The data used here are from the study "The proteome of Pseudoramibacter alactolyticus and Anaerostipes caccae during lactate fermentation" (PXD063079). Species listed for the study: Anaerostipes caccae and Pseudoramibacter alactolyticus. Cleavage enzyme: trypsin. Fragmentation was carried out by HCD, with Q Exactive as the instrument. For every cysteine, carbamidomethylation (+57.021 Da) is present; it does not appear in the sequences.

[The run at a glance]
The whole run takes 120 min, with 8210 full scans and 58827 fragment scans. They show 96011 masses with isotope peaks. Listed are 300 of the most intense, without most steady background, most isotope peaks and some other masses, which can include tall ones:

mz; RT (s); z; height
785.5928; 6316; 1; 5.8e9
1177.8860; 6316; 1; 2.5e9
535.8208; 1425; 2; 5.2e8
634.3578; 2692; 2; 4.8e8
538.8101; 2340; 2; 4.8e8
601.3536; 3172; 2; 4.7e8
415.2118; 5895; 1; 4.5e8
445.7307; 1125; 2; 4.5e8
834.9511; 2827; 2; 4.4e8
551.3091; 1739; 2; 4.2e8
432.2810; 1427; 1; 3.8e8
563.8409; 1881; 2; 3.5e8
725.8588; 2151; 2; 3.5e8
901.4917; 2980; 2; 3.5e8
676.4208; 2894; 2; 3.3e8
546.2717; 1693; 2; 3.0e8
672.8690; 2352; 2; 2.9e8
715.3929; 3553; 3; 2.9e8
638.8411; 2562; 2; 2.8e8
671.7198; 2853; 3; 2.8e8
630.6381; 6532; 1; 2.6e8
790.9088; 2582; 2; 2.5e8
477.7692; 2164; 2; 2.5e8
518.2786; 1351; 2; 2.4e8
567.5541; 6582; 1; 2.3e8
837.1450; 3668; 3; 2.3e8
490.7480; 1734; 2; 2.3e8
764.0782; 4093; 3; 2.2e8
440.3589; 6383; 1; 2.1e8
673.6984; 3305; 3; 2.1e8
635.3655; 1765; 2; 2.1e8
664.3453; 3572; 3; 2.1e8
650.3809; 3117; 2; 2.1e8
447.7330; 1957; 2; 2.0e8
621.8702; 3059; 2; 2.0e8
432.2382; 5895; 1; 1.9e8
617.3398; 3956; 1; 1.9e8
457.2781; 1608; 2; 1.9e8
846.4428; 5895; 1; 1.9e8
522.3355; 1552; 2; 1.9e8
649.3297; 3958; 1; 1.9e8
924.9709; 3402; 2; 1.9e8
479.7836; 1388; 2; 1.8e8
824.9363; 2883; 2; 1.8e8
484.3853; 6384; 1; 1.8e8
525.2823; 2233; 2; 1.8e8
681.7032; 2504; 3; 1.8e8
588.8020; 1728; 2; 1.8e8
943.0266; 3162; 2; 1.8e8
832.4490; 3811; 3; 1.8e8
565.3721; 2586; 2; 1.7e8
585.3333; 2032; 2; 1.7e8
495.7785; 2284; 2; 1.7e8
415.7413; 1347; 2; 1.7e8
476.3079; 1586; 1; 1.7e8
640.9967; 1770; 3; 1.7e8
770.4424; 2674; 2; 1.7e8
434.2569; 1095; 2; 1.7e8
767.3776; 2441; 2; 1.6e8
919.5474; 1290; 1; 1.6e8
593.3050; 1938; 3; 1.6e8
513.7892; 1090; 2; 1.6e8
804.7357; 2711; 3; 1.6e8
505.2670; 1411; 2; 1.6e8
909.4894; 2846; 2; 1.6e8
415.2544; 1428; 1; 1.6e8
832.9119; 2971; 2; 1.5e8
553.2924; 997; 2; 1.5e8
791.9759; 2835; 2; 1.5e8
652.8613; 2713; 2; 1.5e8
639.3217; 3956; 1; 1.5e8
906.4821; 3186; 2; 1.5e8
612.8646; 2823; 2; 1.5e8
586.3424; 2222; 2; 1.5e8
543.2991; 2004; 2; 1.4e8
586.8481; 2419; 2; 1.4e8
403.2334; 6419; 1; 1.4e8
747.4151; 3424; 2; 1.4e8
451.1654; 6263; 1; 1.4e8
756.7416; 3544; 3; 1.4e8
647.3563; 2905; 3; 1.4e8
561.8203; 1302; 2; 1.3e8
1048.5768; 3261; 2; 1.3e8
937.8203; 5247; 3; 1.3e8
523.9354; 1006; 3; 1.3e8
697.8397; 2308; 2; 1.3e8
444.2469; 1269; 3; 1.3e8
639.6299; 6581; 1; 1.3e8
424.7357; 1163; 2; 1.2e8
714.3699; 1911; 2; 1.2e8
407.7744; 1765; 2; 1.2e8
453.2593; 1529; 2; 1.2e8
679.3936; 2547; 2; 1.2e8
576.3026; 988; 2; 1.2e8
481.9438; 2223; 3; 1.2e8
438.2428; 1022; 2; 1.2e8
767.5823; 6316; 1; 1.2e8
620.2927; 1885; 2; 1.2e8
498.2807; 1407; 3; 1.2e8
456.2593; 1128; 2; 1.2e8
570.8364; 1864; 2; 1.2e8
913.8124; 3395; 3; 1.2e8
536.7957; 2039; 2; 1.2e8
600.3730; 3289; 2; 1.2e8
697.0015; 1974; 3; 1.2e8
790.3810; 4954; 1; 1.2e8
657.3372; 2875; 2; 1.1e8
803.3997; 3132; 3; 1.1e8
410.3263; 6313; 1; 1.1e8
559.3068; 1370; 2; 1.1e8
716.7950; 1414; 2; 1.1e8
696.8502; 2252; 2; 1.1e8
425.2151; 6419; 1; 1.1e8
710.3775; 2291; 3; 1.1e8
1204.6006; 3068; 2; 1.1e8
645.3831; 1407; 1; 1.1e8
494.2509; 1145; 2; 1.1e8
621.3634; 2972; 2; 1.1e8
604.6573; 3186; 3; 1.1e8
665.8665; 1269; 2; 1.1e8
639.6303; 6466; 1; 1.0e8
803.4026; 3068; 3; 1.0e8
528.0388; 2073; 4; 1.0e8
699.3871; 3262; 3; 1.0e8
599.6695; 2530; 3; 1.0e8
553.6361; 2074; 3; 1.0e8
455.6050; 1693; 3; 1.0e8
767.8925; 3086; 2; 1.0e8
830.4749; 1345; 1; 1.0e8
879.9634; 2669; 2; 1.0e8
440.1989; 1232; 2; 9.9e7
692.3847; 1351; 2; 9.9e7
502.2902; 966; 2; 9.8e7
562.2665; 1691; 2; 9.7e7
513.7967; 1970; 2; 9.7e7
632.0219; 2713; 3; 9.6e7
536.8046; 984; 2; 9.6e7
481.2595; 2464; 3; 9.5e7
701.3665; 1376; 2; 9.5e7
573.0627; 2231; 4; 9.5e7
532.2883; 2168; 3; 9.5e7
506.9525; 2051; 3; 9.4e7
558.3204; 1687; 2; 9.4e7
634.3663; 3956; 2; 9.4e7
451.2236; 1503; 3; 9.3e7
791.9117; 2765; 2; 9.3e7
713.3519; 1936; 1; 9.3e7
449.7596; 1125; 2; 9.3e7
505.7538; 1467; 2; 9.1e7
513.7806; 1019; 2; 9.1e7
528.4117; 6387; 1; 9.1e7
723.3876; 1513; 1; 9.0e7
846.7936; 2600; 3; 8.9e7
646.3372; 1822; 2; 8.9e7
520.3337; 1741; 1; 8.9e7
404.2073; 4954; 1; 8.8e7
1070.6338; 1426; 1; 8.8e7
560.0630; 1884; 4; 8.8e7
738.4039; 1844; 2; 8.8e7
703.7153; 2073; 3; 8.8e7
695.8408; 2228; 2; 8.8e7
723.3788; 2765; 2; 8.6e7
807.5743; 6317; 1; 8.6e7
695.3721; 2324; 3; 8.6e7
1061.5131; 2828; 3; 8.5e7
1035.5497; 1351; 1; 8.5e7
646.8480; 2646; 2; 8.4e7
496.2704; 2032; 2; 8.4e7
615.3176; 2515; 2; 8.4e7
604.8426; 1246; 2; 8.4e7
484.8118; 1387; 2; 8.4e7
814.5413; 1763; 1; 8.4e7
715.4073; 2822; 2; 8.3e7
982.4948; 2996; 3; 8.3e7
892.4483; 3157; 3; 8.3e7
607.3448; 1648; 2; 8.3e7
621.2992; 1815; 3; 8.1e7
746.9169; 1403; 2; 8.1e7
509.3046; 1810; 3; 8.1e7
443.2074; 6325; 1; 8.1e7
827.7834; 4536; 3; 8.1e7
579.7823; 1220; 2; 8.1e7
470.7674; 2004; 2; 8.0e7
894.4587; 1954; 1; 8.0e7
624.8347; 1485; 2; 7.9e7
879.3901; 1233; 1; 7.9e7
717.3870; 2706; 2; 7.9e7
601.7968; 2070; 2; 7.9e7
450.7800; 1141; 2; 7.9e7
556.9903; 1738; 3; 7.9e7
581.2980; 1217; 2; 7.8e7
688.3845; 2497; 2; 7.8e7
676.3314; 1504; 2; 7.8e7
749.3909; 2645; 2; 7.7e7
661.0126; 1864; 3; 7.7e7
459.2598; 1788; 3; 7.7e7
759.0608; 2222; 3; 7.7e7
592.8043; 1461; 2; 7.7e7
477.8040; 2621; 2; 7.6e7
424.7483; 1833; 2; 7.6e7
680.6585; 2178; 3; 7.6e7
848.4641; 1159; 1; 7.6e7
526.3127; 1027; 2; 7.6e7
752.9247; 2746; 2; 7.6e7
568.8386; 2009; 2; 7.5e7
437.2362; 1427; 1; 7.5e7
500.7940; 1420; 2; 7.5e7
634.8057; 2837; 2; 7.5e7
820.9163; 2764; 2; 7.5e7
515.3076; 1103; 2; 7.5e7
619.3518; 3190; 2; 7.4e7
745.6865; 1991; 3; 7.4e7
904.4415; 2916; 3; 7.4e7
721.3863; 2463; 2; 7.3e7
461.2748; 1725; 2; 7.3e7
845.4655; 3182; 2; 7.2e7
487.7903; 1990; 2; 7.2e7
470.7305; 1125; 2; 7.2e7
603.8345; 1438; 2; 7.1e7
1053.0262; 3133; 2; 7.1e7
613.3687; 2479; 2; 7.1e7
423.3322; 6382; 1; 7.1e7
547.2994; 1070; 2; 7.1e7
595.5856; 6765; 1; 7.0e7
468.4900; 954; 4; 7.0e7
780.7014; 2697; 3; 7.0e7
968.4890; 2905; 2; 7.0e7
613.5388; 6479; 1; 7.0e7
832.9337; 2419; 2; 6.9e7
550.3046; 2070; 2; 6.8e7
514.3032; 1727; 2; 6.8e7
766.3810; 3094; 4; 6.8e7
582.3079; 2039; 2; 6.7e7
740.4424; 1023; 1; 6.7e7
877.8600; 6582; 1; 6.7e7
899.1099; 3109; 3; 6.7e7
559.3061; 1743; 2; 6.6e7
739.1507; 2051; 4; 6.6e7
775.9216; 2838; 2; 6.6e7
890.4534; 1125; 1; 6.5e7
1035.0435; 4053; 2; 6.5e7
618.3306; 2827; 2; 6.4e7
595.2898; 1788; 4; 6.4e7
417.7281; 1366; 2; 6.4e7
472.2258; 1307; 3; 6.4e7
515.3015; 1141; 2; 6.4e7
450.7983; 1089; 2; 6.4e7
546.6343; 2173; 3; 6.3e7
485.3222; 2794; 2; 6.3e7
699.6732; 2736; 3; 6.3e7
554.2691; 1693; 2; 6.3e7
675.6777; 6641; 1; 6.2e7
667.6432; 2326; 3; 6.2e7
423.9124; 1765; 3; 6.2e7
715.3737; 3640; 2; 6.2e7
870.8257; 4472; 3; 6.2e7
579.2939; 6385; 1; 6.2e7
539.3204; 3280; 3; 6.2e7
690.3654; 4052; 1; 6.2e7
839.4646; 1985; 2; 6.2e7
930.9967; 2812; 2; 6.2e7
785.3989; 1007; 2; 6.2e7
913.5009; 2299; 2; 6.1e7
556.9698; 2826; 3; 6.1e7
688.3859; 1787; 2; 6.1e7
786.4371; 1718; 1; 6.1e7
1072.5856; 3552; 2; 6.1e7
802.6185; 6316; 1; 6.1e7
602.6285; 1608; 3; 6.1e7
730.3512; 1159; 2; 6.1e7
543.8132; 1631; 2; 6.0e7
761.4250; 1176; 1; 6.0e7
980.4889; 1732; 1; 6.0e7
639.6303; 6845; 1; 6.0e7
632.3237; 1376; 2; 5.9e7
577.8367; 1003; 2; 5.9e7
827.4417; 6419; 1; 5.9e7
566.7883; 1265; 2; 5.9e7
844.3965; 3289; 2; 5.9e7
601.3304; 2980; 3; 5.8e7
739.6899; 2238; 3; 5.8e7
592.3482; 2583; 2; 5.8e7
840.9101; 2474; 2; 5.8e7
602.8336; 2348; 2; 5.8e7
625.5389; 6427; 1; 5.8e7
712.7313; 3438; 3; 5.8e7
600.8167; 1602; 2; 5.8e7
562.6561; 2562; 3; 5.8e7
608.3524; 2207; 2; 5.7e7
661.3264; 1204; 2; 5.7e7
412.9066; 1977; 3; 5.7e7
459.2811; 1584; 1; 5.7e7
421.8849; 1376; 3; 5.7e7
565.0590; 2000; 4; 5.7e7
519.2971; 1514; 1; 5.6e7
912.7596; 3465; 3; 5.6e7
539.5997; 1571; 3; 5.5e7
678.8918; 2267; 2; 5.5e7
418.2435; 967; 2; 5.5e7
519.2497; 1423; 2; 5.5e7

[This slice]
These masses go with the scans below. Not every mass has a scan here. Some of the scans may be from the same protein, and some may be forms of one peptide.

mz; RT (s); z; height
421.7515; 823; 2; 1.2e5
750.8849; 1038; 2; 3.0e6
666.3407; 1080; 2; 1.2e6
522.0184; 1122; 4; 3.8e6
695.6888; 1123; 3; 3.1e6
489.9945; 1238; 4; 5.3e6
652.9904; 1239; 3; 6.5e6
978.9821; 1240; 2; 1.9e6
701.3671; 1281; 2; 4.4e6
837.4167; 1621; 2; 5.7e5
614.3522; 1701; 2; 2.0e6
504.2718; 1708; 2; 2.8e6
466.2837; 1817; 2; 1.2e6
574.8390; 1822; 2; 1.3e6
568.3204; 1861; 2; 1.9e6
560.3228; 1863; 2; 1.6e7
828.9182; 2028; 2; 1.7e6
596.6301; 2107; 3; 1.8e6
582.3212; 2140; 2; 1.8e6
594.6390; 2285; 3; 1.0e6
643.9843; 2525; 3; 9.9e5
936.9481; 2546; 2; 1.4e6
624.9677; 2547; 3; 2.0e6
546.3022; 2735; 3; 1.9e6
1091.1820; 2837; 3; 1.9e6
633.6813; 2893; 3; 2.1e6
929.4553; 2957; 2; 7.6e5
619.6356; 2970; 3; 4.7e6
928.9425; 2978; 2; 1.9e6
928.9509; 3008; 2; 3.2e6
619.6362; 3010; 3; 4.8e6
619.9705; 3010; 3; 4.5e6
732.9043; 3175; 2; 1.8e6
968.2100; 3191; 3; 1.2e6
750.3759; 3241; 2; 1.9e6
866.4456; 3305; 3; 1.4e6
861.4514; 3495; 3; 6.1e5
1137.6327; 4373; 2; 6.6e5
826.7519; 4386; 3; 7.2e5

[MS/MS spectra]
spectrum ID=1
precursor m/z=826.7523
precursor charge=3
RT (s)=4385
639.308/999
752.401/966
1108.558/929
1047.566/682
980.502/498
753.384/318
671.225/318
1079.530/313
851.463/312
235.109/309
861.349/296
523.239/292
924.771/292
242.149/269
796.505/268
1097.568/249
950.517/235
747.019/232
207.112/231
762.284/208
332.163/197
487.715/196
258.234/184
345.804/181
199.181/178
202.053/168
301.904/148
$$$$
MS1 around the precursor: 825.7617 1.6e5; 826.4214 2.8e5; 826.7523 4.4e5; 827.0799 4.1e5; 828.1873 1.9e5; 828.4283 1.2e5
Sequence: ISPFSFFQTNSLGAEVLYETAR at M+1
Estimated probability: 0.60
Lower-ranked matches: other [0.40]
Source protein: 23S rRNA (Uracil-5-)-methyltransferase RumA (rumA, B0MID3, Anaerostipes caccae), if the peptide is right
Peak labels:
207.112 internal FS-CO
235.109 internal FS
242.149 internal LGA
639.308 y(5)
752.401 y(6)
753.384 y(14)-H2O++
851.463 y(7)
980.502 y(8)
1108.558 y(10)

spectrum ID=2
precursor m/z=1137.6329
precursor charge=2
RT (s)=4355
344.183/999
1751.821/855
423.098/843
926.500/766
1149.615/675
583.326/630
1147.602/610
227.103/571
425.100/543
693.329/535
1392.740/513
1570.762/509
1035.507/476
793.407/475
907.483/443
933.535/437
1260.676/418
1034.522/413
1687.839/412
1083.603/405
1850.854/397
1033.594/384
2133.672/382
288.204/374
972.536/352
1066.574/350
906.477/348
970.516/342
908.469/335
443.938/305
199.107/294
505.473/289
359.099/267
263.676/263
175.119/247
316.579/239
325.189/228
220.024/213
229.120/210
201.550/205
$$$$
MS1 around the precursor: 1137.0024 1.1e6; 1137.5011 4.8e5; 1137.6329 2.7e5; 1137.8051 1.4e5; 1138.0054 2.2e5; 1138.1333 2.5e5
Sequence: not identified

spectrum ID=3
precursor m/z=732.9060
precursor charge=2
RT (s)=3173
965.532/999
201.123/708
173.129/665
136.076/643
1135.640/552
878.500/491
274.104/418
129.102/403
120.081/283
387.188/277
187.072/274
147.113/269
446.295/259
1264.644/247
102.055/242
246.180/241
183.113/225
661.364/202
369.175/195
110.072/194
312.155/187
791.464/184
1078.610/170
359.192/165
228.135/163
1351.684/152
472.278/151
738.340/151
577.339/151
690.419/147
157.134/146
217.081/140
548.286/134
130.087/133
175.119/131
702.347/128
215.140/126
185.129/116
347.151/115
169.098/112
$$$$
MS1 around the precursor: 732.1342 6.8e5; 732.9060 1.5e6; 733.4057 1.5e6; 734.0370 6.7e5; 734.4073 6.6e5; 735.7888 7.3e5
Sequence: LSEGLSSTLMSIVK
Estimated probability: 0.99
Source protein: Phosphate acyltransferase (plsX, B0M9W7, Anaerostipes caccae)
Peak labels:
102.055 immonium E
129.102 y(1)-H2O
130.087 y(1)-NH3
147.113 y(1)
173.129 a(2)
183.113 b(2)-H2O
187.072 internal EG
201.123 b(2)
215.140 internal TL
217.081 internal SE
246.180 y(2)
274.104 internal SEG
312.155 b(3)-H2O
359.192 a(4)
369.175 b(4)-H2O
387.188 b(4)
446.295 y(4)
577.339 y(5)
690.419 y(6)
791.464 y(7)
878.500 y(8)
965.532 y(9)
1078.610 y(10)
1135.640 y(11)

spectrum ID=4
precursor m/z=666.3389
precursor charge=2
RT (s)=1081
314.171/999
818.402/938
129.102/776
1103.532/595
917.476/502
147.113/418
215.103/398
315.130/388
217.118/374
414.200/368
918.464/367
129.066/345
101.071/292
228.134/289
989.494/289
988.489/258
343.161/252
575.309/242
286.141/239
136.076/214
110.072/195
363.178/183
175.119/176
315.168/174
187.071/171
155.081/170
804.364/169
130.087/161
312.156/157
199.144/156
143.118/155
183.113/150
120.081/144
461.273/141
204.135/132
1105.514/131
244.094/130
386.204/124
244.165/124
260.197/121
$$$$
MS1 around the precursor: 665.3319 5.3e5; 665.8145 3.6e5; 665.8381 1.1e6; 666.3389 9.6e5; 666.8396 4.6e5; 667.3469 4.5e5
Sequence: GAVDAVNENSNIK at M+1
Estimated probability: 0.99
Source protein: Phosphate acyltransferase (plsX, B0M9W7, Anaerostipes caccae)
Peak labels:
101.071 a(2)
129.066 b(2)
129.102 y(1)-H2O
130.087 y(1)-NH3
147.113 y(1)
187.071 internal DA
215.103 internal VD
228.134 b(3)
244.094 internal NE
260.197 y(2)
286.141 internal AVD
315.168 a(4)
343.161 b(4)
386.204 a(5)
414.200 b(5)
461.273 y(4)
575.309 y(5)
818.402 y(7)
917.476 y(8)
1103.532 y(10)

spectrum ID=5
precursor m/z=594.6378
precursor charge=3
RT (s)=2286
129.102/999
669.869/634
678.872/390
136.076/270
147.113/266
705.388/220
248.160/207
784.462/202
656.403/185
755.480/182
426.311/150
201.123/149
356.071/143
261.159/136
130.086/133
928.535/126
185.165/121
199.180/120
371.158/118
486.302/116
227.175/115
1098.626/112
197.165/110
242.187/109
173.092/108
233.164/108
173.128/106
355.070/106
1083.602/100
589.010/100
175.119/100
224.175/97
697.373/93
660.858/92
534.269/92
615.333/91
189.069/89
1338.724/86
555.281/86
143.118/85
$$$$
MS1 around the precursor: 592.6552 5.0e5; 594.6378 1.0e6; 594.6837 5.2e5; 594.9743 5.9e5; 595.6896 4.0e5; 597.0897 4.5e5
Sequence: MGSIYMEDVVGIKNPK at M+1
Estimated probability: 0.90
Source protein: Phosphate acyltransferase (plsX, B0M9W7, Anaerostipes caccae)
Peak labels:
129.102 y(1)-H2O
130.086 y(1)-NH3
136.076 immonium Y
147.113 y(1)
189.069 b(2)
486.302 y(4)
615.333 y(11)++
656.403 y(6)
755.480 y(7)
1098.626 y(10)

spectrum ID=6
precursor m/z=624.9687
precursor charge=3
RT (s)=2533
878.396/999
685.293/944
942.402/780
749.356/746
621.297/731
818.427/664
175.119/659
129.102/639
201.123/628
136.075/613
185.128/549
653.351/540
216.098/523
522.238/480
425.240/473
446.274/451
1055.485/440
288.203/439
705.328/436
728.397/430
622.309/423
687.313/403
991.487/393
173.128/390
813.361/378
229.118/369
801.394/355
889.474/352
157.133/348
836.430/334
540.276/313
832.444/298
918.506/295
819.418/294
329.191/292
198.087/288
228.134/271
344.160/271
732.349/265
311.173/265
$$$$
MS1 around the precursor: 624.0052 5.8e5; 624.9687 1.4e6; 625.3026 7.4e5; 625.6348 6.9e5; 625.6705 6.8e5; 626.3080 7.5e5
Sequence: NTIQTM[Oxidation]ILEQYEAM[Oxidation]R
Estimated probability: 0.99
Source protein: Putative septation protein SpoVG (spoVG, B0MG59, Anaerostipes caccae)
Peak labels:
136.075 immonium Y
175.119 y(1)
198.087 b(2)-H2O
216.098 b(2)
311.173 b(3)-H2O
522.238 y(4)
540.276 b(5)-H2O
621.297 y(5)-CH4SO
685.293 y(5)
687.313 b(6)-H2O
705.328 b(6)
749.356 y(6)-CH4SO
801.394 b(7)-NH3
813.361 y(6)
942.402 y(7)
991.487 y(8)-CH4SO
1055.485 y(8)

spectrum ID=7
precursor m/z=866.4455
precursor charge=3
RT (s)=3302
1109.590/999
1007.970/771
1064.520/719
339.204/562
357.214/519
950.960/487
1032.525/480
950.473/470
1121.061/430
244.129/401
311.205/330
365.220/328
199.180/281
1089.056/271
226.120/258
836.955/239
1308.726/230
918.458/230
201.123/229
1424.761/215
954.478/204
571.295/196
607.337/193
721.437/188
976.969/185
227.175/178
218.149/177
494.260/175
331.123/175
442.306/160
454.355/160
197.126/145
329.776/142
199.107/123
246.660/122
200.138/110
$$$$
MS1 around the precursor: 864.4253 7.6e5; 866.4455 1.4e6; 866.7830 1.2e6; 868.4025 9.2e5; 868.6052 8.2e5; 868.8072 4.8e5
Sequence: GVSLIIDSGANM[Oxidation]DAKPEYLLEFAK
Estimated probability: 0.90
Source protein: Phosphate acyltransferase (plsX, B0M9W7, Anaerostipes caccae)
Peak labels:
199.180 internal LI-CO
200.138 y(2)-H2O
201.123 y(2)-NH3
218.149 y(2)
226.120 b(3)-H2O
227.175 internal LI
244.129 b(3)
331.123 internal DSGA
339.204 b(4)-H2O
357.214 b(4)
365.220 y(3)
494.260 y(4)
607.337 y(5)
918.458 y(17)-CH4SO++
950.473 y(17)++
1007.970 y(18)++
1032.525 y(19)-CH4SO++
1064.520 y(19)++
1089.056 y(20)-CH4SO++
1109.590 y(9)
1121.061 y(20)++
1308.726 y(11)

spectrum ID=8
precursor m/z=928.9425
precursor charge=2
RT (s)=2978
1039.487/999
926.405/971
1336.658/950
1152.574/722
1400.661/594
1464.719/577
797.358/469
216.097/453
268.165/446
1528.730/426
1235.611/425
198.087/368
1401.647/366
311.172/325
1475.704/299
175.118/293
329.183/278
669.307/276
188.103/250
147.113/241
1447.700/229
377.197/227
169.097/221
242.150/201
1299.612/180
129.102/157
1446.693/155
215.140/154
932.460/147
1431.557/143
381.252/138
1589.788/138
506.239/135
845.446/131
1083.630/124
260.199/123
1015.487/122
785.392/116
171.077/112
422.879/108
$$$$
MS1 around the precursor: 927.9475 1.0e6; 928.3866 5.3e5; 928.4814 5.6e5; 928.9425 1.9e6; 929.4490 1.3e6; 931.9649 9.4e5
Compared with scan 6, this peptide measures about 16.01 Da lighter. Recurring here: that scan's b(2) and y(1). Shifted by that mass: that scan's y(6) to 797.358, y(7) to 926.405, y(8) to 1039.487.
Sequence: NTIQTM[Oxidation]ILEQYEAMR
Estimated probability: 0.90
Source protein: Putative septation protein SpoVG (spoVG, B0MG59, Anaerostipes caccae)
Peak labels:
175.118 y(1)
188.103 a(2)
198.087 b(2)-H2O
215.140 internal TI
216.097 b(2)
242.150 internal IQ
311.172 b(3)-H2O
329.183 b(3)
377.197 y(3)
506.239 y(4)
669.307 y(5)
797.358 y(6)
926.405 y(7)
1039.487 y(8)
1152.574 y(9)
1235.611 y(10)-CH4SO
1299.612 y(10)
1336.658 y(11)-CH4SO
1400.661 y(11)
1464.719 y(12)-CH4SO
1528.730 y(12)

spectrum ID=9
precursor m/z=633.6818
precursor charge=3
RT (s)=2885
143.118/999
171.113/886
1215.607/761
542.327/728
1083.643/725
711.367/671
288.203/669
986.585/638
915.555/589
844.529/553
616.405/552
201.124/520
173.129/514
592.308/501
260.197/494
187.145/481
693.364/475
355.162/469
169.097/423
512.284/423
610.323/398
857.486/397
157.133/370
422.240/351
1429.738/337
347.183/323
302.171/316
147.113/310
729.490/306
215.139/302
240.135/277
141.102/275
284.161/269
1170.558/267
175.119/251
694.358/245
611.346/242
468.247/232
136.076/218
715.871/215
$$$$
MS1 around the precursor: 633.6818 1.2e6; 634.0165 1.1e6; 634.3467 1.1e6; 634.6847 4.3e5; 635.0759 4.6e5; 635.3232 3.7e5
Sequence: AVVSITIDNEFVVHDIK
Estimated probability: 0.99
Source protein: Putative septation protein SpoVG (spoVG, B0MG59, Anaerostipes caccae)
Peak labels:
143.118 a(2)
147.113 y(1)
171.113 b(2)
260.197 y(2)
284.161 internal SIT-H2O
302.171 internal SIT
512.284 y(4)
611.346 y(5)
857.486 y(7)
1215.607 y(10)
1429.738 y(12)

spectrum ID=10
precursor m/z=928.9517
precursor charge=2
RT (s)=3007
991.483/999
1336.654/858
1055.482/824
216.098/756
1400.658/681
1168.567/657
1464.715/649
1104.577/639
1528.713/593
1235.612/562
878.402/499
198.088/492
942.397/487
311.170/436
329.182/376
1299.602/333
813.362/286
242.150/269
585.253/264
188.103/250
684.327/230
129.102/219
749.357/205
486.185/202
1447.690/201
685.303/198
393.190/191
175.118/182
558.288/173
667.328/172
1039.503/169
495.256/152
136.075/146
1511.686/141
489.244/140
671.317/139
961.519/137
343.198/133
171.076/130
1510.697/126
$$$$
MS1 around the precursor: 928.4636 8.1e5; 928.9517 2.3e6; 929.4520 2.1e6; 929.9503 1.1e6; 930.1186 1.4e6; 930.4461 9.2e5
Same precursor as scan 8 and at about the same time. A modification may sit on another residue here, which would move the fragments between the two sites. Shared peaks include that scan's b(2), b(3), y(1), y(10), y(11) and y(12).
Sequence: NTIQTMILEQYEAM[Oxidation]R
Estimated probability: 0.99
Source protein: Putative septation protein SpoVG (spoVG, B0MG59, Anaerostipes caccae)
Peak labels:
136.075 immonium Y
175.118 y(1)
188.103 a(2)
198.088 b(2)-H2O
216.098 b(2)
242.150 internal IQ
311.170 b(3)-H2O
329.182 b(3)
343.198 internal TIQ
393.190 y(3)
558.288 b(5)
671.317 b(6)-H2O
685.303 y(5)
749.357 y(6)-CH4SO
813.362 y(6)
878.402 y(7)-CH4SO
942.397 y(7)
991.483 y(8)-CH4SO
1055.482 y(8)
1168.567 y(9)
1235.612 y(10)-CH4SO
1299.602 y(10)
1336.654 y(11)-CH4SO
1400.658 y(11)
1447.690 b(12)-NH3
1464.715 b(12)
1510.697 y(12)-H2O
1511.686 y(12)-NH3
1528.713 y(12)

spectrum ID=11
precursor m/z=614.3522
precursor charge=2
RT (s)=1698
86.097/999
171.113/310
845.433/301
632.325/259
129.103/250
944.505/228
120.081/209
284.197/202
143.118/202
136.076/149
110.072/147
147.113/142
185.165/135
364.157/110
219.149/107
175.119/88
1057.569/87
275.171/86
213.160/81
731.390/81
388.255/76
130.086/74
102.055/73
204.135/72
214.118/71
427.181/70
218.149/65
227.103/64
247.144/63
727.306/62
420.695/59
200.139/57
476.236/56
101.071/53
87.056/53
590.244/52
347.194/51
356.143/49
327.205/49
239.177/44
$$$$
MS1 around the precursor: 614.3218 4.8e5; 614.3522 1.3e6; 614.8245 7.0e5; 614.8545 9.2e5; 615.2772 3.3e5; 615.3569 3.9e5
Sequence: VAIVNVGVEEAK
Estimated probability: 0.99
Source protein: Phosphate acyltransferase (plsX, B0M9W7, Anaerostipes caccae)
Peak labels:
86.097 immonium L/I
87.056 immonium N
102.055 immonium E
129.103 y(1)-H2O
130.086 y(1)-NH3
143.118 a(2)
147.113 y(1)
171.113 b(2)
185.165 internal IV-CO
200.139 y(2)-H2O
213.160 internal IV
214.118 internal VN
218.149 y(2)
284.197 b(3)
327.205 internal IVN
347.194 y(3)
476.236 y(4)
632.325 y(6)
731.390 y(7)
845.433 y(8)
944.505 y(9)

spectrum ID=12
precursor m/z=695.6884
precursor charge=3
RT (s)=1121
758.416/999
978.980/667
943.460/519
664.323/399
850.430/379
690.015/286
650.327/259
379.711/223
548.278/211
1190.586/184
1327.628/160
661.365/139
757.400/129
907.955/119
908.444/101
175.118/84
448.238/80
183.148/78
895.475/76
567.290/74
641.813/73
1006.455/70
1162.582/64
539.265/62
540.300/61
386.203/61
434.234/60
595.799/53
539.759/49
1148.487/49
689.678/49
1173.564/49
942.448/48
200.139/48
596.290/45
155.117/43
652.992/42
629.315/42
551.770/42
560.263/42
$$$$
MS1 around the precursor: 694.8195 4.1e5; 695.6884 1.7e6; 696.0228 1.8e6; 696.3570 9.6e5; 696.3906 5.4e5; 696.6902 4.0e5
Sequence: KAADGEYRDIAHPINSATR
Estimated probability: 0.99
Source protein: Putative septation protein SpoVG (spoVG, B0MG59, Anaerostipes caccae)
Peak labels:
175.118 y(1)
200.139 b(2)
379.711 y(7)++
386.203 b(4)
434.234 y(4)
448.238 y(8)++
540.300 y(10)++
548.278 y(5)
551.770 b(10)-NH3++
595.799 b(11)++
652.992 y(18)+++
661.365 y(6)
664.323 b(12)++
689.678 precursor-H2O+++
690.015 precursor-NH3+++
757.400 y(13)++
758.416 y(7)
850.430 y(15)++
895.475 y(8)
907.955 y(16)++
943.460 y(17)++
978.980 y(18)++
1006.455 b(9)
1162.582 a(11)
1173.564 b(11)-NH3
1190.586 b(11)
1327.628 b(12)

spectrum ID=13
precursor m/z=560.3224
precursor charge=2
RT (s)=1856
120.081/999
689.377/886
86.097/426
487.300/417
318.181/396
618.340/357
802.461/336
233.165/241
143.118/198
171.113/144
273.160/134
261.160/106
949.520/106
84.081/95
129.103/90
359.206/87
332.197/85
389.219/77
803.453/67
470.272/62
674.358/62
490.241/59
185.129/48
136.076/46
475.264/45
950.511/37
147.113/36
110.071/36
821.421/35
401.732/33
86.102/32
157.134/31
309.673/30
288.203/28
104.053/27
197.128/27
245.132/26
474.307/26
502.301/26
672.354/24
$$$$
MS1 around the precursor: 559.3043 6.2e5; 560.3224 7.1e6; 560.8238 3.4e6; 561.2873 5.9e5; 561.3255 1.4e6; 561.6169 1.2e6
Sequence: GLFIAMPSRK
Estimated probability: 0.99
Source protein: Putative septation protein SpoVG (spoVG, B0MG59, Anaerostipes caccae)
Peak labels:
84.081 immonium K-NH3
86.097 immonium L/I
104.053 immonium M
120.081 immonium F
129.103 y(1)-H2O
143.118 a(2)
147.113 y(1)
157.134 internal IA-CO
171.113 b(2)
185.129 internal IA
233.165 internal LF-CO
261.160 internal LF
309.673 y(5)++
318.181 b(3)
332.197 internal FIA
401.732 y(7)++
470.272 y(4)-NH3
474.307 a(5)
475.264 y(8)++
487.300 y(4)
502.301 b(5)
618.340 y(5)
672.354 y(6)-NH3
689.377 y(6)
802.461 y(7)
949.520 y(8)

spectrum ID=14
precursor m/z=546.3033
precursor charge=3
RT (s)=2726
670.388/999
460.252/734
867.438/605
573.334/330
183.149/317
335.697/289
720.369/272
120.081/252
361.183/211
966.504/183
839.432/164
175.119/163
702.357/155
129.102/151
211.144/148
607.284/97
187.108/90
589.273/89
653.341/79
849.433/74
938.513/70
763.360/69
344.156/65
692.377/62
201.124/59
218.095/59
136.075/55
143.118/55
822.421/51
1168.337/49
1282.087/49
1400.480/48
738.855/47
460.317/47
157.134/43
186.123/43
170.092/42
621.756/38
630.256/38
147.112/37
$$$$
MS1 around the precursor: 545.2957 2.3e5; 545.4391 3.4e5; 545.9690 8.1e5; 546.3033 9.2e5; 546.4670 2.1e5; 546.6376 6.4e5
Sequence: DVGPHTLFVPIVGER at M+1
Estimated probability: 0.99
Source protein: UDP-N-acetylmuramoyl-tripeptide--D-alanyl-D-alanine ligase (murF, B0MAK9, Anaerostipes caccae)
Peak labels:
120.081 immonium F
175.119 y(1)
183.149 internal PI-CO
187.108 a(2)
211.144 internal PI
335.697 y(6)++
344.156 y(3)-NH3
361.183 y(3)
460.252 y(4)
573.334 y(5)
589.273 b(6)-H2O
607.284 b(6)
670.388 y(6)
692.377 a(7)
702.357 b(7)-H2O
720.369 b(7)
849.433 b(8)-H2O
867.438 b(8)
938.513 a(9)
966.504 b(9)

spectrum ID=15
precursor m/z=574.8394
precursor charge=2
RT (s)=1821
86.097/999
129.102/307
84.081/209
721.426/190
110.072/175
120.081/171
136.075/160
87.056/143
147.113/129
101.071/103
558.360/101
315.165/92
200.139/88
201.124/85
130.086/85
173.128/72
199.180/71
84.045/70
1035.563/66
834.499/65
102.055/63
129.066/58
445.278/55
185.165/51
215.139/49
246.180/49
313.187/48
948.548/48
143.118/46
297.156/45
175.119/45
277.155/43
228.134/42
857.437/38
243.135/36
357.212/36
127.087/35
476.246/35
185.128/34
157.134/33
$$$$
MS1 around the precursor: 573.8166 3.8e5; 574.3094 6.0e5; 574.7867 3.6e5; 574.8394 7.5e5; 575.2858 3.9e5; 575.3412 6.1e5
Sequence: ISNLYIAQVK
Estimated probability: 0.99
Source protein: 23S rRNA (Uracil-5-)-methyltransferase RumA (rumA, B0MID3, Anaerostipes caccae)
Peak labels:
84.045 immonium Q-NH3
84.081 immonium K-NH3
86.097 immonium L/I
87.056 immonium N
101.071 immonium Q
129.102 y(1)-H2O
130.086 y(1)-NH3
136.075 immonium Y
147.113 y(1)
157.134 internal IA-CO
173.128 a(2)
185.128 internal IA
200.139 internal NL-CO
201.124 b(2)
228.134 internal NL
246.180 y(2)
277.155 internal LY
297.156 b(3)-H2O
313.187 internal IAQ
315.165 b(3)
357.212 y(3)-NH3
445.278 y(4)
476.246 internal YIAQ
558.360 y(5)
721.426 y(6)
834.499 y(7)
948.548 y(8)
1035.563 y(9)

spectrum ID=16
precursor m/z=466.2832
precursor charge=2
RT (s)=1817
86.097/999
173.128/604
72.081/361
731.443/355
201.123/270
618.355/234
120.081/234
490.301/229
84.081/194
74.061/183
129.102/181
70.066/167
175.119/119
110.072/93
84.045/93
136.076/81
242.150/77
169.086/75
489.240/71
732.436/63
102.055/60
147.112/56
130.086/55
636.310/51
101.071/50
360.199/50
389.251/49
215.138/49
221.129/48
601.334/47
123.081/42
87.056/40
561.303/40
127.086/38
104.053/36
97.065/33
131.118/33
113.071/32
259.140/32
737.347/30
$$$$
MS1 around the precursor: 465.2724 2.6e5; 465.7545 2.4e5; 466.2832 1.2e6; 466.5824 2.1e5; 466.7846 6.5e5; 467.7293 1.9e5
Sequence: SIIQTLTR
Estimated probability: 0.99
Source protein: Multifunctional fusion protein (secD, B0MBW9, Anaerostipes caccae)
Peak labels:
74.061 immonium T
84.045 immonium Q-NH3
86.097 immonium L/I
101.071 immonium Q
173.128 a(2)
175.119 y(1)
201.123 b(2)
215.138 internal TL
242.150 internal IQ
259.140 y(2)-NH3
389.251 y(3)
490.301 y(4)
601.334 y(5)-NH3
618.355 y(5)
731.443 y(6)

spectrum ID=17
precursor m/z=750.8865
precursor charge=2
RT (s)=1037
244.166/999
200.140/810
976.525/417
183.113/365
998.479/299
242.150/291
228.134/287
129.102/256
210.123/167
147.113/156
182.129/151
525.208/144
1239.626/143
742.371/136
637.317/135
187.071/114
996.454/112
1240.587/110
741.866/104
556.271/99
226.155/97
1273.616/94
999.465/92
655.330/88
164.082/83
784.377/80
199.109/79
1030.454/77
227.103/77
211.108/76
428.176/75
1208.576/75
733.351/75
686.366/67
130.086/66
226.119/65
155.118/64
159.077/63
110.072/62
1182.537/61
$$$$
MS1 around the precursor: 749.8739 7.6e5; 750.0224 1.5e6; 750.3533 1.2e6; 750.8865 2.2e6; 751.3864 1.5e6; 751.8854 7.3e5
Sequence: unassigned

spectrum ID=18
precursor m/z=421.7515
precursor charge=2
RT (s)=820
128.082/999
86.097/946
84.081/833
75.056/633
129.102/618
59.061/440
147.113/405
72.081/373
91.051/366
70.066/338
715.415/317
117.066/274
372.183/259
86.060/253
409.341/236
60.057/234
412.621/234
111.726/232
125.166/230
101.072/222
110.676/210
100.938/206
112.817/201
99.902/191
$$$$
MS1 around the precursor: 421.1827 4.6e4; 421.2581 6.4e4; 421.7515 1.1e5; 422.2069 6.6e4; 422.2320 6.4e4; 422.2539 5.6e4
Sequence: no peptide assigned

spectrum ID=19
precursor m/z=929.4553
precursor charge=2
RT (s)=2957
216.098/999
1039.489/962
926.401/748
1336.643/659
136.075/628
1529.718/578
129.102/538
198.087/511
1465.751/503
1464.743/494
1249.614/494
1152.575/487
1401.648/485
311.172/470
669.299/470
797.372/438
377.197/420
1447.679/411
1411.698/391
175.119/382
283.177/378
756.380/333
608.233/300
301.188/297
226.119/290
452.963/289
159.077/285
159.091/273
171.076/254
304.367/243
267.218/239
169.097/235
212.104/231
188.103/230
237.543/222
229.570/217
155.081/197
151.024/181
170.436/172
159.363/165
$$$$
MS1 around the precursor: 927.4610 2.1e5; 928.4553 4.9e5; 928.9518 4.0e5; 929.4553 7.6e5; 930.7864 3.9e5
Sequence: NTIQTM[Oxidation]ILEQYEAMR at M+1
Estimated probability: 0.95
Source protein: Putative septation protein SpoVG (spoVG, B0MG59, Anaerostipes caccae)
Peak labels:
136.075 immonium Y
175.119 y(1)
188.103 a(2)
198.087 b(2)-H2O
216.098 b(2)
301.188 a(3)
311.172 b(3)-H2O
377.197 y(3)
669.299 y(5)
926.401 y(7)
1039.489 y(8)
1152.575 y(9)

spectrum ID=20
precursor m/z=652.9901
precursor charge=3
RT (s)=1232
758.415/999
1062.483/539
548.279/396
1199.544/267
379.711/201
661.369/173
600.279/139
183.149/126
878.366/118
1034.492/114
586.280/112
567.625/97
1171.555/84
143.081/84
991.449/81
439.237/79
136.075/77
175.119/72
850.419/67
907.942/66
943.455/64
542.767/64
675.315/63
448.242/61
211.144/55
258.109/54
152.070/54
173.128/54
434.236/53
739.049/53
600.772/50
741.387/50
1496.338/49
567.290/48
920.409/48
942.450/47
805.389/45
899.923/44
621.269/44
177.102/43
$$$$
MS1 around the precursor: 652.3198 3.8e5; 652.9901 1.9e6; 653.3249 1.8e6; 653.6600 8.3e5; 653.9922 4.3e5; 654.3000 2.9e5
Compared with scan 12, this peptide measures about 128.09 Da lighter. Shared peaks include that scan's y(5), y(6), y(7), y(7)++, y(8)++, y(15)++, y(16)++ and y(17)++. Shifted by that mass, divided by the ion's charge: scan 12's b(4) to 258.109 (b(3) here), b(9) to 878.366 (b(8) here), b(11) to 1062.483 (b(10) here), b(12) to 1199.544 (b(11) here), b(12)++ to 600.279 (b(11)++ here).
Sequence: AADGEYRDIAHPINSATR
Estimated probability: 0.99
Source protein: Putative septation protein SpoVG (spoVG, B0MG59, Anaerostipes caccae)
Peak labels:
136.075 immonium Y
143.081 b(2)
175.119 y(1)
183.149 internal PI-CO
211.144 internal PI
258.109 b(3)
379.711 y(7)++
434.236 y(4)
439.237 y(8)-H2O++
448.242 y(8)++
548.279 y(5)
567.290 y(15)+++
567.625 y(15)+++ iso1
600.279 b(11)++
661.369 y(6)
741.387 y(7)-NH3
758.415 y(7)
850.419 y(15)++
878.366 b(8)
907.942 y(16)++
943.455 y(17)++
991.449 b(9)
1034.492 a(10)
1062.483 b(10)
1171.555 a(11)
1199.544 b(11)

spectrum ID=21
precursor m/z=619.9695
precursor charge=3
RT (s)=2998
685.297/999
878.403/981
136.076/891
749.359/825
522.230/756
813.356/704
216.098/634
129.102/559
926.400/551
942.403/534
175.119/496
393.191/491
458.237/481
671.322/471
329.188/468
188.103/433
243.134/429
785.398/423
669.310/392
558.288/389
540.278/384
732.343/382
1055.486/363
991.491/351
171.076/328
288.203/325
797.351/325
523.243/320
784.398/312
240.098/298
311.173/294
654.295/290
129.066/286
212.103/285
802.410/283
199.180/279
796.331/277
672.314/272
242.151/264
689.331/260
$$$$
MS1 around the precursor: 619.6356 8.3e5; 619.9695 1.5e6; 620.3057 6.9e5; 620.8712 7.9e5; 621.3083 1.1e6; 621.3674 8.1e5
Sequence: NTIQTMILEQYEAM[Oxidation]R at M+1
Estimated probability: 0.99
Source protein: Putative septation protein SpoVG (spoVG, B0MG59, Anaerostipes caccae)
Peak labels:
136.076 immonium Y
175.119 y(1)
188.103 a(2)
216.098 b(2)
242.151 internal IQ
243.134 internal LE
311.173 b(3)-H2O
329.188 b(3)
393.191 y(3)
458.237 y(4)-CH4SO
522.230 y(4)
540.278 b(5)-H2O
558.288 b(5)
671.322 b(6)-H2O
672.314 b(6)-NH3
685.297 y(5)
689.331 b(6)
749.359 y(6)-CH4SO
784.398 b(7)-H2O
785.398 b(7)-NH3
796.331 y(6)-NH3
802.410 b(7)
813.356 y(6)
878.403 y(7)-CH4SO
942.403 y(7)
991.491 y(8)-CH4SO
1055.486 y(8)

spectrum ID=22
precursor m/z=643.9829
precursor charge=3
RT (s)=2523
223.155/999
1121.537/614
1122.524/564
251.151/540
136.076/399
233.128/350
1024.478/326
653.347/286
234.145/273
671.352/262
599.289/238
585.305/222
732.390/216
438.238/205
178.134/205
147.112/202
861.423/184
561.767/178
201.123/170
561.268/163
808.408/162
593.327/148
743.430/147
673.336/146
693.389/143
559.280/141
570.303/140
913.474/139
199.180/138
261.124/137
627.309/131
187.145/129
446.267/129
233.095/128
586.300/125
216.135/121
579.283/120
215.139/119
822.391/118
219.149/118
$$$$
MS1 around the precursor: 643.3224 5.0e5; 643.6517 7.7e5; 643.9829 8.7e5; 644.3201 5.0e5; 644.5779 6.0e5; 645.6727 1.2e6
Sequence: HIGYVTHPYEFFGFSK at M+1
Estimated probability: 0.99
Source protein: UDP-N-acetylmuramoyl-tripeptide--D-alanyl-D-alanine ligase (murF, B0MAK9, Anaerostipes caccae)
Peak labels:
136.076 immonium Y
147.112 y(1)
201.123 internal VT
216.135 y(2)-H2O
223.155 a(2)
233.128 internal PY-CO
234.145 y(2)
251.151 b(2)
261.124 internal PY
438.238 y(4)
561.268 y(9)++
561.767 y(9)++ iso1
570.303 b(5)
585.305 y(5)
599.289 b(10)++
653.347 b(6)-H2O
671.352 b(6)
808.408 b(7)
861.423 y(7)
1024.478 y(8)
1121.537 y(9)

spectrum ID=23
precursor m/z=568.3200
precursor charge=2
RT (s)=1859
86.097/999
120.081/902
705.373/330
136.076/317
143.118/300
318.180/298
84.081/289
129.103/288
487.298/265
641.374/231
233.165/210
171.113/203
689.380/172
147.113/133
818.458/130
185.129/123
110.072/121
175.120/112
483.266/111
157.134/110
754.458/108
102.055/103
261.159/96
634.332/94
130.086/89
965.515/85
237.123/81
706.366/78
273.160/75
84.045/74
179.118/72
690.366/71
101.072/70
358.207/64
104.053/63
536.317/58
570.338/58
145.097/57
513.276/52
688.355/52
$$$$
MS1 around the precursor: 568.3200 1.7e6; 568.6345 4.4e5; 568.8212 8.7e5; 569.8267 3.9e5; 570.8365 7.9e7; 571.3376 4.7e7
Compared with scan 13, the neutral mass is about 16.00 Da heavier. Shared peaks include that scan's b(2), b(3), y(1) and y(4). Moved by the same mass, divided by the ion's charge: scan 13's y(5) to 634.332, y(6) to 705.373, y(7) to 818.458, y(8) to 965.515, y(8)++ to 483.266.
Sequence: GLFIAM[Oxidation]PSRK
Estimated probability: 0.99
Source protein: Putative septation protein SpoVG (spoVG, B0MG59, Anaerostipes caccae)
Peak labels:
84.081 immonium K-NH3
86.097 immonium L/I
104.053 immonium M
120.081 immonium F
129.103 y(1)-H2O
130.086 y(1)-NH3
143.118 a(2)
147.113 y(1)
157.134 internal IA-CO
171.113 b(2)
185.129 internal IA
233.165 internal LF-CO
261.159 internal LF
318.180 b(3)
483.266 y(8)++
487.298 y(4)
536.317 precursor-CH4SO++
570.338 y(5)-CH4SO
634.332 y(5)
641.374 y(6)-CH4SO
705.373 y(6)
754.458 y(7)-CH4SO
818.458 y(7)
965.515 y(8)

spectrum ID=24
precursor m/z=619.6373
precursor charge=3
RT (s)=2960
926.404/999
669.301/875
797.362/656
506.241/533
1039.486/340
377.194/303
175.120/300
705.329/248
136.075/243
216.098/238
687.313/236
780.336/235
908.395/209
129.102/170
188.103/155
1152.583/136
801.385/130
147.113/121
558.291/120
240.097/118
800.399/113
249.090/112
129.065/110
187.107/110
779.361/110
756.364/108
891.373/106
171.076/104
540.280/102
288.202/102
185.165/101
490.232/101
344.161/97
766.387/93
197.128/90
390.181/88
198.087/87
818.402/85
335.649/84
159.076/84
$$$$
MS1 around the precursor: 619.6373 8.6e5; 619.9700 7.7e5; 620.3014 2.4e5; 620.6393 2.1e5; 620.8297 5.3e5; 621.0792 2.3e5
Same neutral mass as scan 10, at another charge. A modification may sit on another residue here, which would move the fragments between the two sites. Shared peaks include that scan's b(2), b(5) and y(1).
Sequence: NTIQTM[Oxidation]ILEQYEAMR
Estimated probability: 0.99
Source protein: Putative septation protein SpoVG (spoVG, B0MG59, Anaerostipes caccae)
Peak labels:
136.075 immonium Y
175.120 y(1)
188.103 a(2)
198.087 b(2)-H2O
216.098 b(2)
249.090 internal TM[Oxidation]
377.194 y(3)
390.181 y(6)-H2O++
490.232 internal IQTM[Oxidation]
506.241 y(4)
540.280 b(5)-H2O
558.291 b(5)
669.301 y(5)
687.313 b(6)-H2O
705.329 b(6)
779.361 y(6)-H2O
780.336 y(6)-NH3
797.362 y(6)
800.399 b(7)-H2O
801.385 b(7)-NH3
818.402 b(7)
908.395 y(7)-H2O
926.404 y(7)
1039.486 y(8)
1152.583 y(9)

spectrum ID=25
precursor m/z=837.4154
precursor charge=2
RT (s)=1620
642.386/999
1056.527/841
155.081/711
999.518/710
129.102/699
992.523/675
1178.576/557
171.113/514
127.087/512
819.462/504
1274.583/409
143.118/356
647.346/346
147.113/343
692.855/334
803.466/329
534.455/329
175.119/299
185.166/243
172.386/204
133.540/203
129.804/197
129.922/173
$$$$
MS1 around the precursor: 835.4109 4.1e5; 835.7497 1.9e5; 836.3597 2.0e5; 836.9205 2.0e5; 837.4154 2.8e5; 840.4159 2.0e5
Sequence: VALDAM[Oxidation]GGDNAPGEIVK at M+1
Estimated probability: 0.90
Source protein: Phosphate acyltransferase (plsX, B0M9W7, Anaerostipes caccae)
Peak labels:
129.102 y(1)-H2O
143.118 a(2)
147.113 y(1)
171.113 b(2)
642.386 y(6)
999.518 y(10)
1056.527 y(11)
1274.583 y(13)

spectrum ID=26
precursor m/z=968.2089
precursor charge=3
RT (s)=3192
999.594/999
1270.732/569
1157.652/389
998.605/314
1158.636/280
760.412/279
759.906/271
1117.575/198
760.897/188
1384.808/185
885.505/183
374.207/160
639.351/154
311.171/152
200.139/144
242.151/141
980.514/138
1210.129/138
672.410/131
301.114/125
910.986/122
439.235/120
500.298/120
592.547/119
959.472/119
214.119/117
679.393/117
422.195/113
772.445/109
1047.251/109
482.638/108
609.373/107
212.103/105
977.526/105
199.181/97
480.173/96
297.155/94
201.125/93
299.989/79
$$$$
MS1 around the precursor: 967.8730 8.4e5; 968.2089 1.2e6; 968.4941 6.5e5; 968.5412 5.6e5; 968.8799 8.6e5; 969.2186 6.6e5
Sequence: NVGKPIYIIYDNQIISAPNVQTVITK at M+1
Estimated probability: 0.90
Source protein: Multifunctional fusion protein (secD, B0MBW9, Anaerostipes caccae)
Peak labels:
201.125 internal IS
212.103 internal PN
214.119 b(2)
242.151 internal QI
311.171 internal PNV
374.207 internal PIY
500.298 y(9)++
609.373 b(6)
639.351 internal PNVQTV
759.906 b(13)++
760.412 b(13)++ iso1
772.445 b(7)
885.505 b(8)
998.605 b(9)
999.594 y(9)
1157.652 y(11)
1270.732 y(12)

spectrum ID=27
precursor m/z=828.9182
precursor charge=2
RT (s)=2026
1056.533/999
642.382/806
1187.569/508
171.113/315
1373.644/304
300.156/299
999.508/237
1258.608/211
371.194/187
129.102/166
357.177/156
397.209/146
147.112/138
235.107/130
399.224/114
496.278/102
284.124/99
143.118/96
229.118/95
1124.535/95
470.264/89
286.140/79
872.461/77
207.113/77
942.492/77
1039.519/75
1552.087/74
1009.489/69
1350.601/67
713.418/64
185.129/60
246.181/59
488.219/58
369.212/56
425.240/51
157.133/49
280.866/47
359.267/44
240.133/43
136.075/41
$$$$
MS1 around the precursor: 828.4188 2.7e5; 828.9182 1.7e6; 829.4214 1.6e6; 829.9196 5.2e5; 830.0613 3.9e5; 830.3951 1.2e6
Sequence: VALDAMGGDNAPGEIVK
Estimated probability: 0.99
Source protein: Phosphate acyltransferase (plsX, B0M9W7, Anaerostipes caccae)
Peak labels:
129.102 y(1)-H2O
143.118 a(2)
147.112 y(1)
157.133 internal AL-CO
171.113 b(2)
185.129 internal AL
229.118 internal LD
246.181 y(2)
284.124 internal PGE
300.156 internal ALD
359.267 y(3)
371.194 internal ALDA
397.209 internal PGEI
399.224 b(4)
470.264 b(5)
496.278 internal PGEIV
642.382 y(6)
713.418 y(7)
942.492 y(9)
999.508 y(10)
1056.533 y(11)
1187.569 y(12)
1258.608 y(13)
1373.644 y(14)

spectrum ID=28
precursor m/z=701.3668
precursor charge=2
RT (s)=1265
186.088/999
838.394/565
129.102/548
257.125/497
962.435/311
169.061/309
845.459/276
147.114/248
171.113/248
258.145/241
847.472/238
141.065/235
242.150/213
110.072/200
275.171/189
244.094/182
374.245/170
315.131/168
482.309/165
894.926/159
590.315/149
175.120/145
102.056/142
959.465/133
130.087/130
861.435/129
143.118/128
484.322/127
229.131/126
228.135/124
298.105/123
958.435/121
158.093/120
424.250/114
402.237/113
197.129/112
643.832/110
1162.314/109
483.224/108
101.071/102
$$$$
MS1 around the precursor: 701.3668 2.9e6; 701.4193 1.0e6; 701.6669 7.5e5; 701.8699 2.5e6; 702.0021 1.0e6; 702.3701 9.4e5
Sequence: no peptide assigned

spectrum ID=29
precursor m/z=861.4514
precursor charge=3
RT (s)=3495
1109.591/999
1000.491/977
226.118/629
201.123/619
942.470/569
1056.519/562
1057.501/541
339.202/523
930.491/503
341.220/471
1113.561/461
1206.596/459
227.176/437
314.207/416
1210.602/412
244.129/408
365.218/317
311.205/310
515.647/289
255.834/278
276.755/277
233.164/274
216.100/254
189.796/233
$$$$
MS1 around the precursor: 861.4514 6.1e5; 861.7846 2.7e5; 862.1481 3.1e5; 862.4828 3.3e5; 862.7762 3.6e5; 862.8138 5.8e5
Sequence: GVSLIIDSGANMDAKPEYLLEFAK at M+1
Estimated probability: 0.60
Lower-ranked matches: other [0.40]
Source protein: Phosphate acyltransferase (plsX, B0M9W7, Anaerostipes caccae), if the peptide is right
Peak labels:
201.123 y(2)-NH3
216.100 internal SGA
226.118 b(3)-H2O
227.176 internal LI
244.129 b(3)
314.207 internal SLI
339.202 b(4)-H2O
365.218 y(3)
942.470 y(17)++
1056.519 y(19)++
1109.591 y(9)

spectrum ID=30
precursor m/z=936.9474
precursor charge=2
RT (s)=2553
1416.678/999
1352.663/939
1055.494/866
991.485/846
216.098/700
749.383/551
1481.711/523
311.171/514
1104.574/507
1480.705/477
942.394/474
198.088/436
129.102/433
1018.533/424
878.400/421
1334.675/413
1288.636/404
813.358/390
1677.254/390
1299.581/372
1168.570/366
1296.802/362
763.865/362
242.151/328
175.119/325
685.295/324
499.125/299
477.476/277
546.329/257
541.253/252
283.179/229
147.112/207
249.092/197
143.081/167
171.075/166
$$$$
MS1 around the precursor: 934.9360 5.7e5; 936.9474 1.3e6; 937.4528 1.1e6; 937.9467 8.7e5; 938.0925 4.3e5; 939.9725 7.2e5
The same neutral mass as scan 6, in a different charge state and at about the same time. Shared peaks include scan 6's b(2), y(1), y(5), y(6), y(7) and y(8).
Sequence: NTIQTM[Oxidation]ILEQYEAM[Oxidation]R
Estimated probability: 0.99
Source protein: Putative septation protein SpoVG (spoVG, B0MG59, Anaerostipes caccae)
Peak labels:
175.119 y(1)
198.088 b(2)-H2O
216.098 b(2)
242.151 internal IQ
249.092 internal TM[Oxidation]
311.171 b(3)-H2O
541.253 b(5)-NH3
685.295 y(5)
763.865 y(12)-H2O++
813.358 y(6)
878.400 y(7)-CH4SO
942.394 y(7)
991.485 y(8)-CH4SO
1055.494 y(8)
1104.574 y(9)-CH4SO
1168.570 y(9)
1352.663 y(11)-CH4SO
1416.678 y(11)
1480.705 b(12)
1481.711 b(12) iso1

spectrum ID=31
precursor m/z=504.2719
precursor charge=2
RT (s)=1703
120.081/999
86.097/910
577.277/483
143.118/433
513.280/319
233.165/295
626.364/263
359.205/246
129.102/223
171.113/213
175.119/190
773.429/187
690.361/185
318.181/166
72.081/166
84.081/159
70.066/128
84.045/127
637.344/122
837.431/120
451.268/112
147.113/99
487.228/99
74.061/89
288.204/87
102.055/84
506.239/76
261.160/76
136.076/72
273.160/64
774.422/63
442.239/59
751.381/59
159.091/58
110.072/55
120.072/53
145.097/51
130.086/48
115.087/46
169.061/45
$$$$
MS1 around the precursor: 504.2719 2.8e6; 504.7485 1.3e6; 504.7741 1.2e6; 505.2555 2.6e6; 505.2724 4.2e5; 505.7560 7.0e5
Relative to scan 23, this peptide measures about 128.10 Da lighter. The peaks in common include scan 23's b(2) and b(3). Moved by the same mass: that scan's y(4) to 359.205 (y(3) here), y(5) to 506.239 (y(4) here), y(6) to 577.277 (y(5) here), y(7) to 690.361 (y(6) here), y(8) to 837.431 (y(7) here).
Sequence: GLFIAM[Oxidation]PSR
Estimated probability: 0.99
Source protein: Putative septation protein SpoVG (spoVG, B0MG59, Anaerostipes caccae)
Peak labels:
70.066 immonium P
86.097 immonium L/I
120.081 immonium F
143.118 a(2)
171.113 b(2)
175.119 y(1)
233.165 internal LF-CO
261.160 internal LF
318.181 b(3)
359.205 y(3)
442.239 y(4)-CH4SO
506.239 y(4)
513.280 y(5)-CH4SO
577.277 y(5)
626.364 y(6)-CH4SO
690.361 y(6)
773.429 y(7)-CH4SO
837.431 y(7)

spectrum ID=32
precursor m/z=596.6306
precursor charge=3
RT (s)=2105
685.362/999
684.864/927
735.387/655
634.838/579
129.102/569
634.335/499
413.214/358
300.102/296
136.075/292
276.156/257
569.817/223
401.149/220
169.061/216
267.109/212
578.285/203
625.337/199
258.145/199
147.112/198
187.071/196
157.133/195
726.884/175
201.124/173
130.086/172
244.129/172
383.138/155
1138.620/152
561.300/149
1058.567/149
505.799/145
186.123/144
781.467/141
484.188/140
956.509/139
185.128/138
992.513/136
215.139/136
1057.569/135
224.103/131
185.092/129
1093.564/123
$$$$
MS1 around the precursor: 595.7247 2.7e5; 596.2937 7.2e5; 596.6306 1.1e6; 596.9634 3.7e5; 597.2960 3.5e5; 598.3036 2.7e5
Sequence: no confident match

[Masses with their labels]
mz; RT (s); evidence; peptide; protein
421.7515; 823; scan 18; unknown; -
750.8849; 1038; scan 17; unknown; -
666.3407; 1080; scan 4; GAVDAVNENSNIK at M+1; plsX
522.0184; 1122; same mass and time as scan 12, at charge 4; KAADGEYRDIAHPINSATR; spoVG
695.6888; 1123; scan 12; KAADGEYRDIAHPINSATR; spoVG
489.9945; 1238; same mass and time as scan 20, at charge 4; AADGEYRDIAHPINSATR; spoVG
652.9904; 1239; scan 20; AADGEYRDIAHPINSATR; spoVG
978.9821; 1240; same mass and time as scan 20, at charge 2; AADGEYRDIAHPINSATR; spoVG
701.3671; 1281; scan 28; unknown; -
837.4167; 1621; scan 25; VALDAM[Oxidation]GGDNAPGEIVK at M+1; plsX
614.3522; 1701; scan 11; VAIVNVGVEEAK; plsX
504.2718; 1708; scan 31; GLFIAM[Oxidation]PSR; spoVG
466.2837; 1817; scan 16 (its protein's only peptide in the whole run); SIIQTLTR; secD (rests on one peptide)
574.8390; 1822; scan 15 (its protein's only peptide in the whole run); ISNLYIAQVK; rumA (rests on one peptide)
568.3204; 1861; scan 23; GLFIAM[Oxidation]PSRK; spoVG
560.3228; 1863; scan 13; GLFIAMPSRK; spoVG
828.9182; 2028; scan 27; VALDAMGGDNAPGEIVK; plsX
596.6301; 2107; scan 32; unknown; -
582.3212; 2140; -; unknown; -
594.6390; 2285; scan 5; MGSIYMEDVVGIKNPK at M+1; plsX
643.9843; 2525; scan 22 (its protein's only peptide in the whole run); HIGYVTHPYEFFGFSK at M+1; murF (rests on one peptide)
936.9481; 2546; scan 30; NTIQTM[Oxidation]ILEQYEAM[Oxidation]R; spoVG
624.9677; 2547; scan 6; NTIQTM[Oxidation]ILEQYEAM[Oxidation]R; spoVG
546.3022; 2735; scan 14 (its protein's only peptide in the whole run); DVGPHTLFVPIVGER at M+1; murF (rests on one peptide)
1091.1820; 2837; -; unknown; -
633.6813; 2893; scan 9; AVVSITIDNEFVVHDIK; spoVG
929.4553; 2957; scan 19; NTIQTM[Oxidation]ILEQYEAMR at M+1; spoVG
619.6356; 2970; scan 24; NTIQTM[Oxidation]ILEQYEAMR; spoVG
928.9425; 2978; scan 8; NTIQTM[Oxidation]ILEQYEAMR; spoVG
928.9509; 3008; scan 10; NTIQTMILEQYEAM[Oxidation]R; spoVG
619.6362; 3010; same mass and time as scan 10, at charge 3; NTIQTMILEQYEAM[Oxidation]R; spoVG
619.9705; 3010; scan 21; NTIQTMILEQYEAM[Oxidation]R at M+1; spoVG
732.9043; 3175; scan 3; LSEGLSSTLMSIVK; plsX
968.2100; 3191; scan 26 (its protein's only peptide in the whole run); NVGKPIYIIYDNQIISAPNVQTVITK at M+1; secD (rests on one peptide)
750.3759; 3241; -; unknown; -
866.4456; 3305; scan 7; GVSLIIDSGANM[Oxidation]DAKPEYLLEFAK; plsX
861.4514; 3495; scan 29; GVSLIIDSGANMDAKPEYLLEFAK at M+1 (uncertain); plsX, if the peptide is right
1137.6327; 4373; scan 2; unknown; -
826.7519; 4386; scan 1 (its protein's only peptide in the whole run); ISPFSFFQTNSLGAEVLYETAR at M+1 (uncertain); rumA, if the peptide is right (rests on one peptide)

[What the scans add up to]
- Scans 3, 4, 5, 7, 11, 25 and 27: 6 peptides of Phosphate acyltransferase (plsX, B0M9W7, Anaerostipes caccae). These scans cover residues 7-36, 139-190 and 240-253 of its 336 residues. Scan 29 may belong here too.
- Scans 6, 8, 9, 10, 12, 13, 19, 20, 21, 23, 24, 30 and 31: 6 peptides of Putative septation protein SpoVG (spoVG, B0MG59, Anaerostipes caccae). These scans cover residues 19-35 and 42-84 of its 98 residues.
- Scans 14 and 22: 2 peptides of UDP-N-acetylmuramoyl-tripeptide--D-alanyl-D-alanine ligase (murF, B0MAK9, Anaerostipes caccae). These scans cover residues 35-49 and 230-245 of its 451 residues.
- Scans 16 and 26: 2 peptides of Multifunctional fusion protein (secD, B0MBW9, Anaerostipes caccae). These scans cover residues 178-203 and 652-659 of its 753 residues.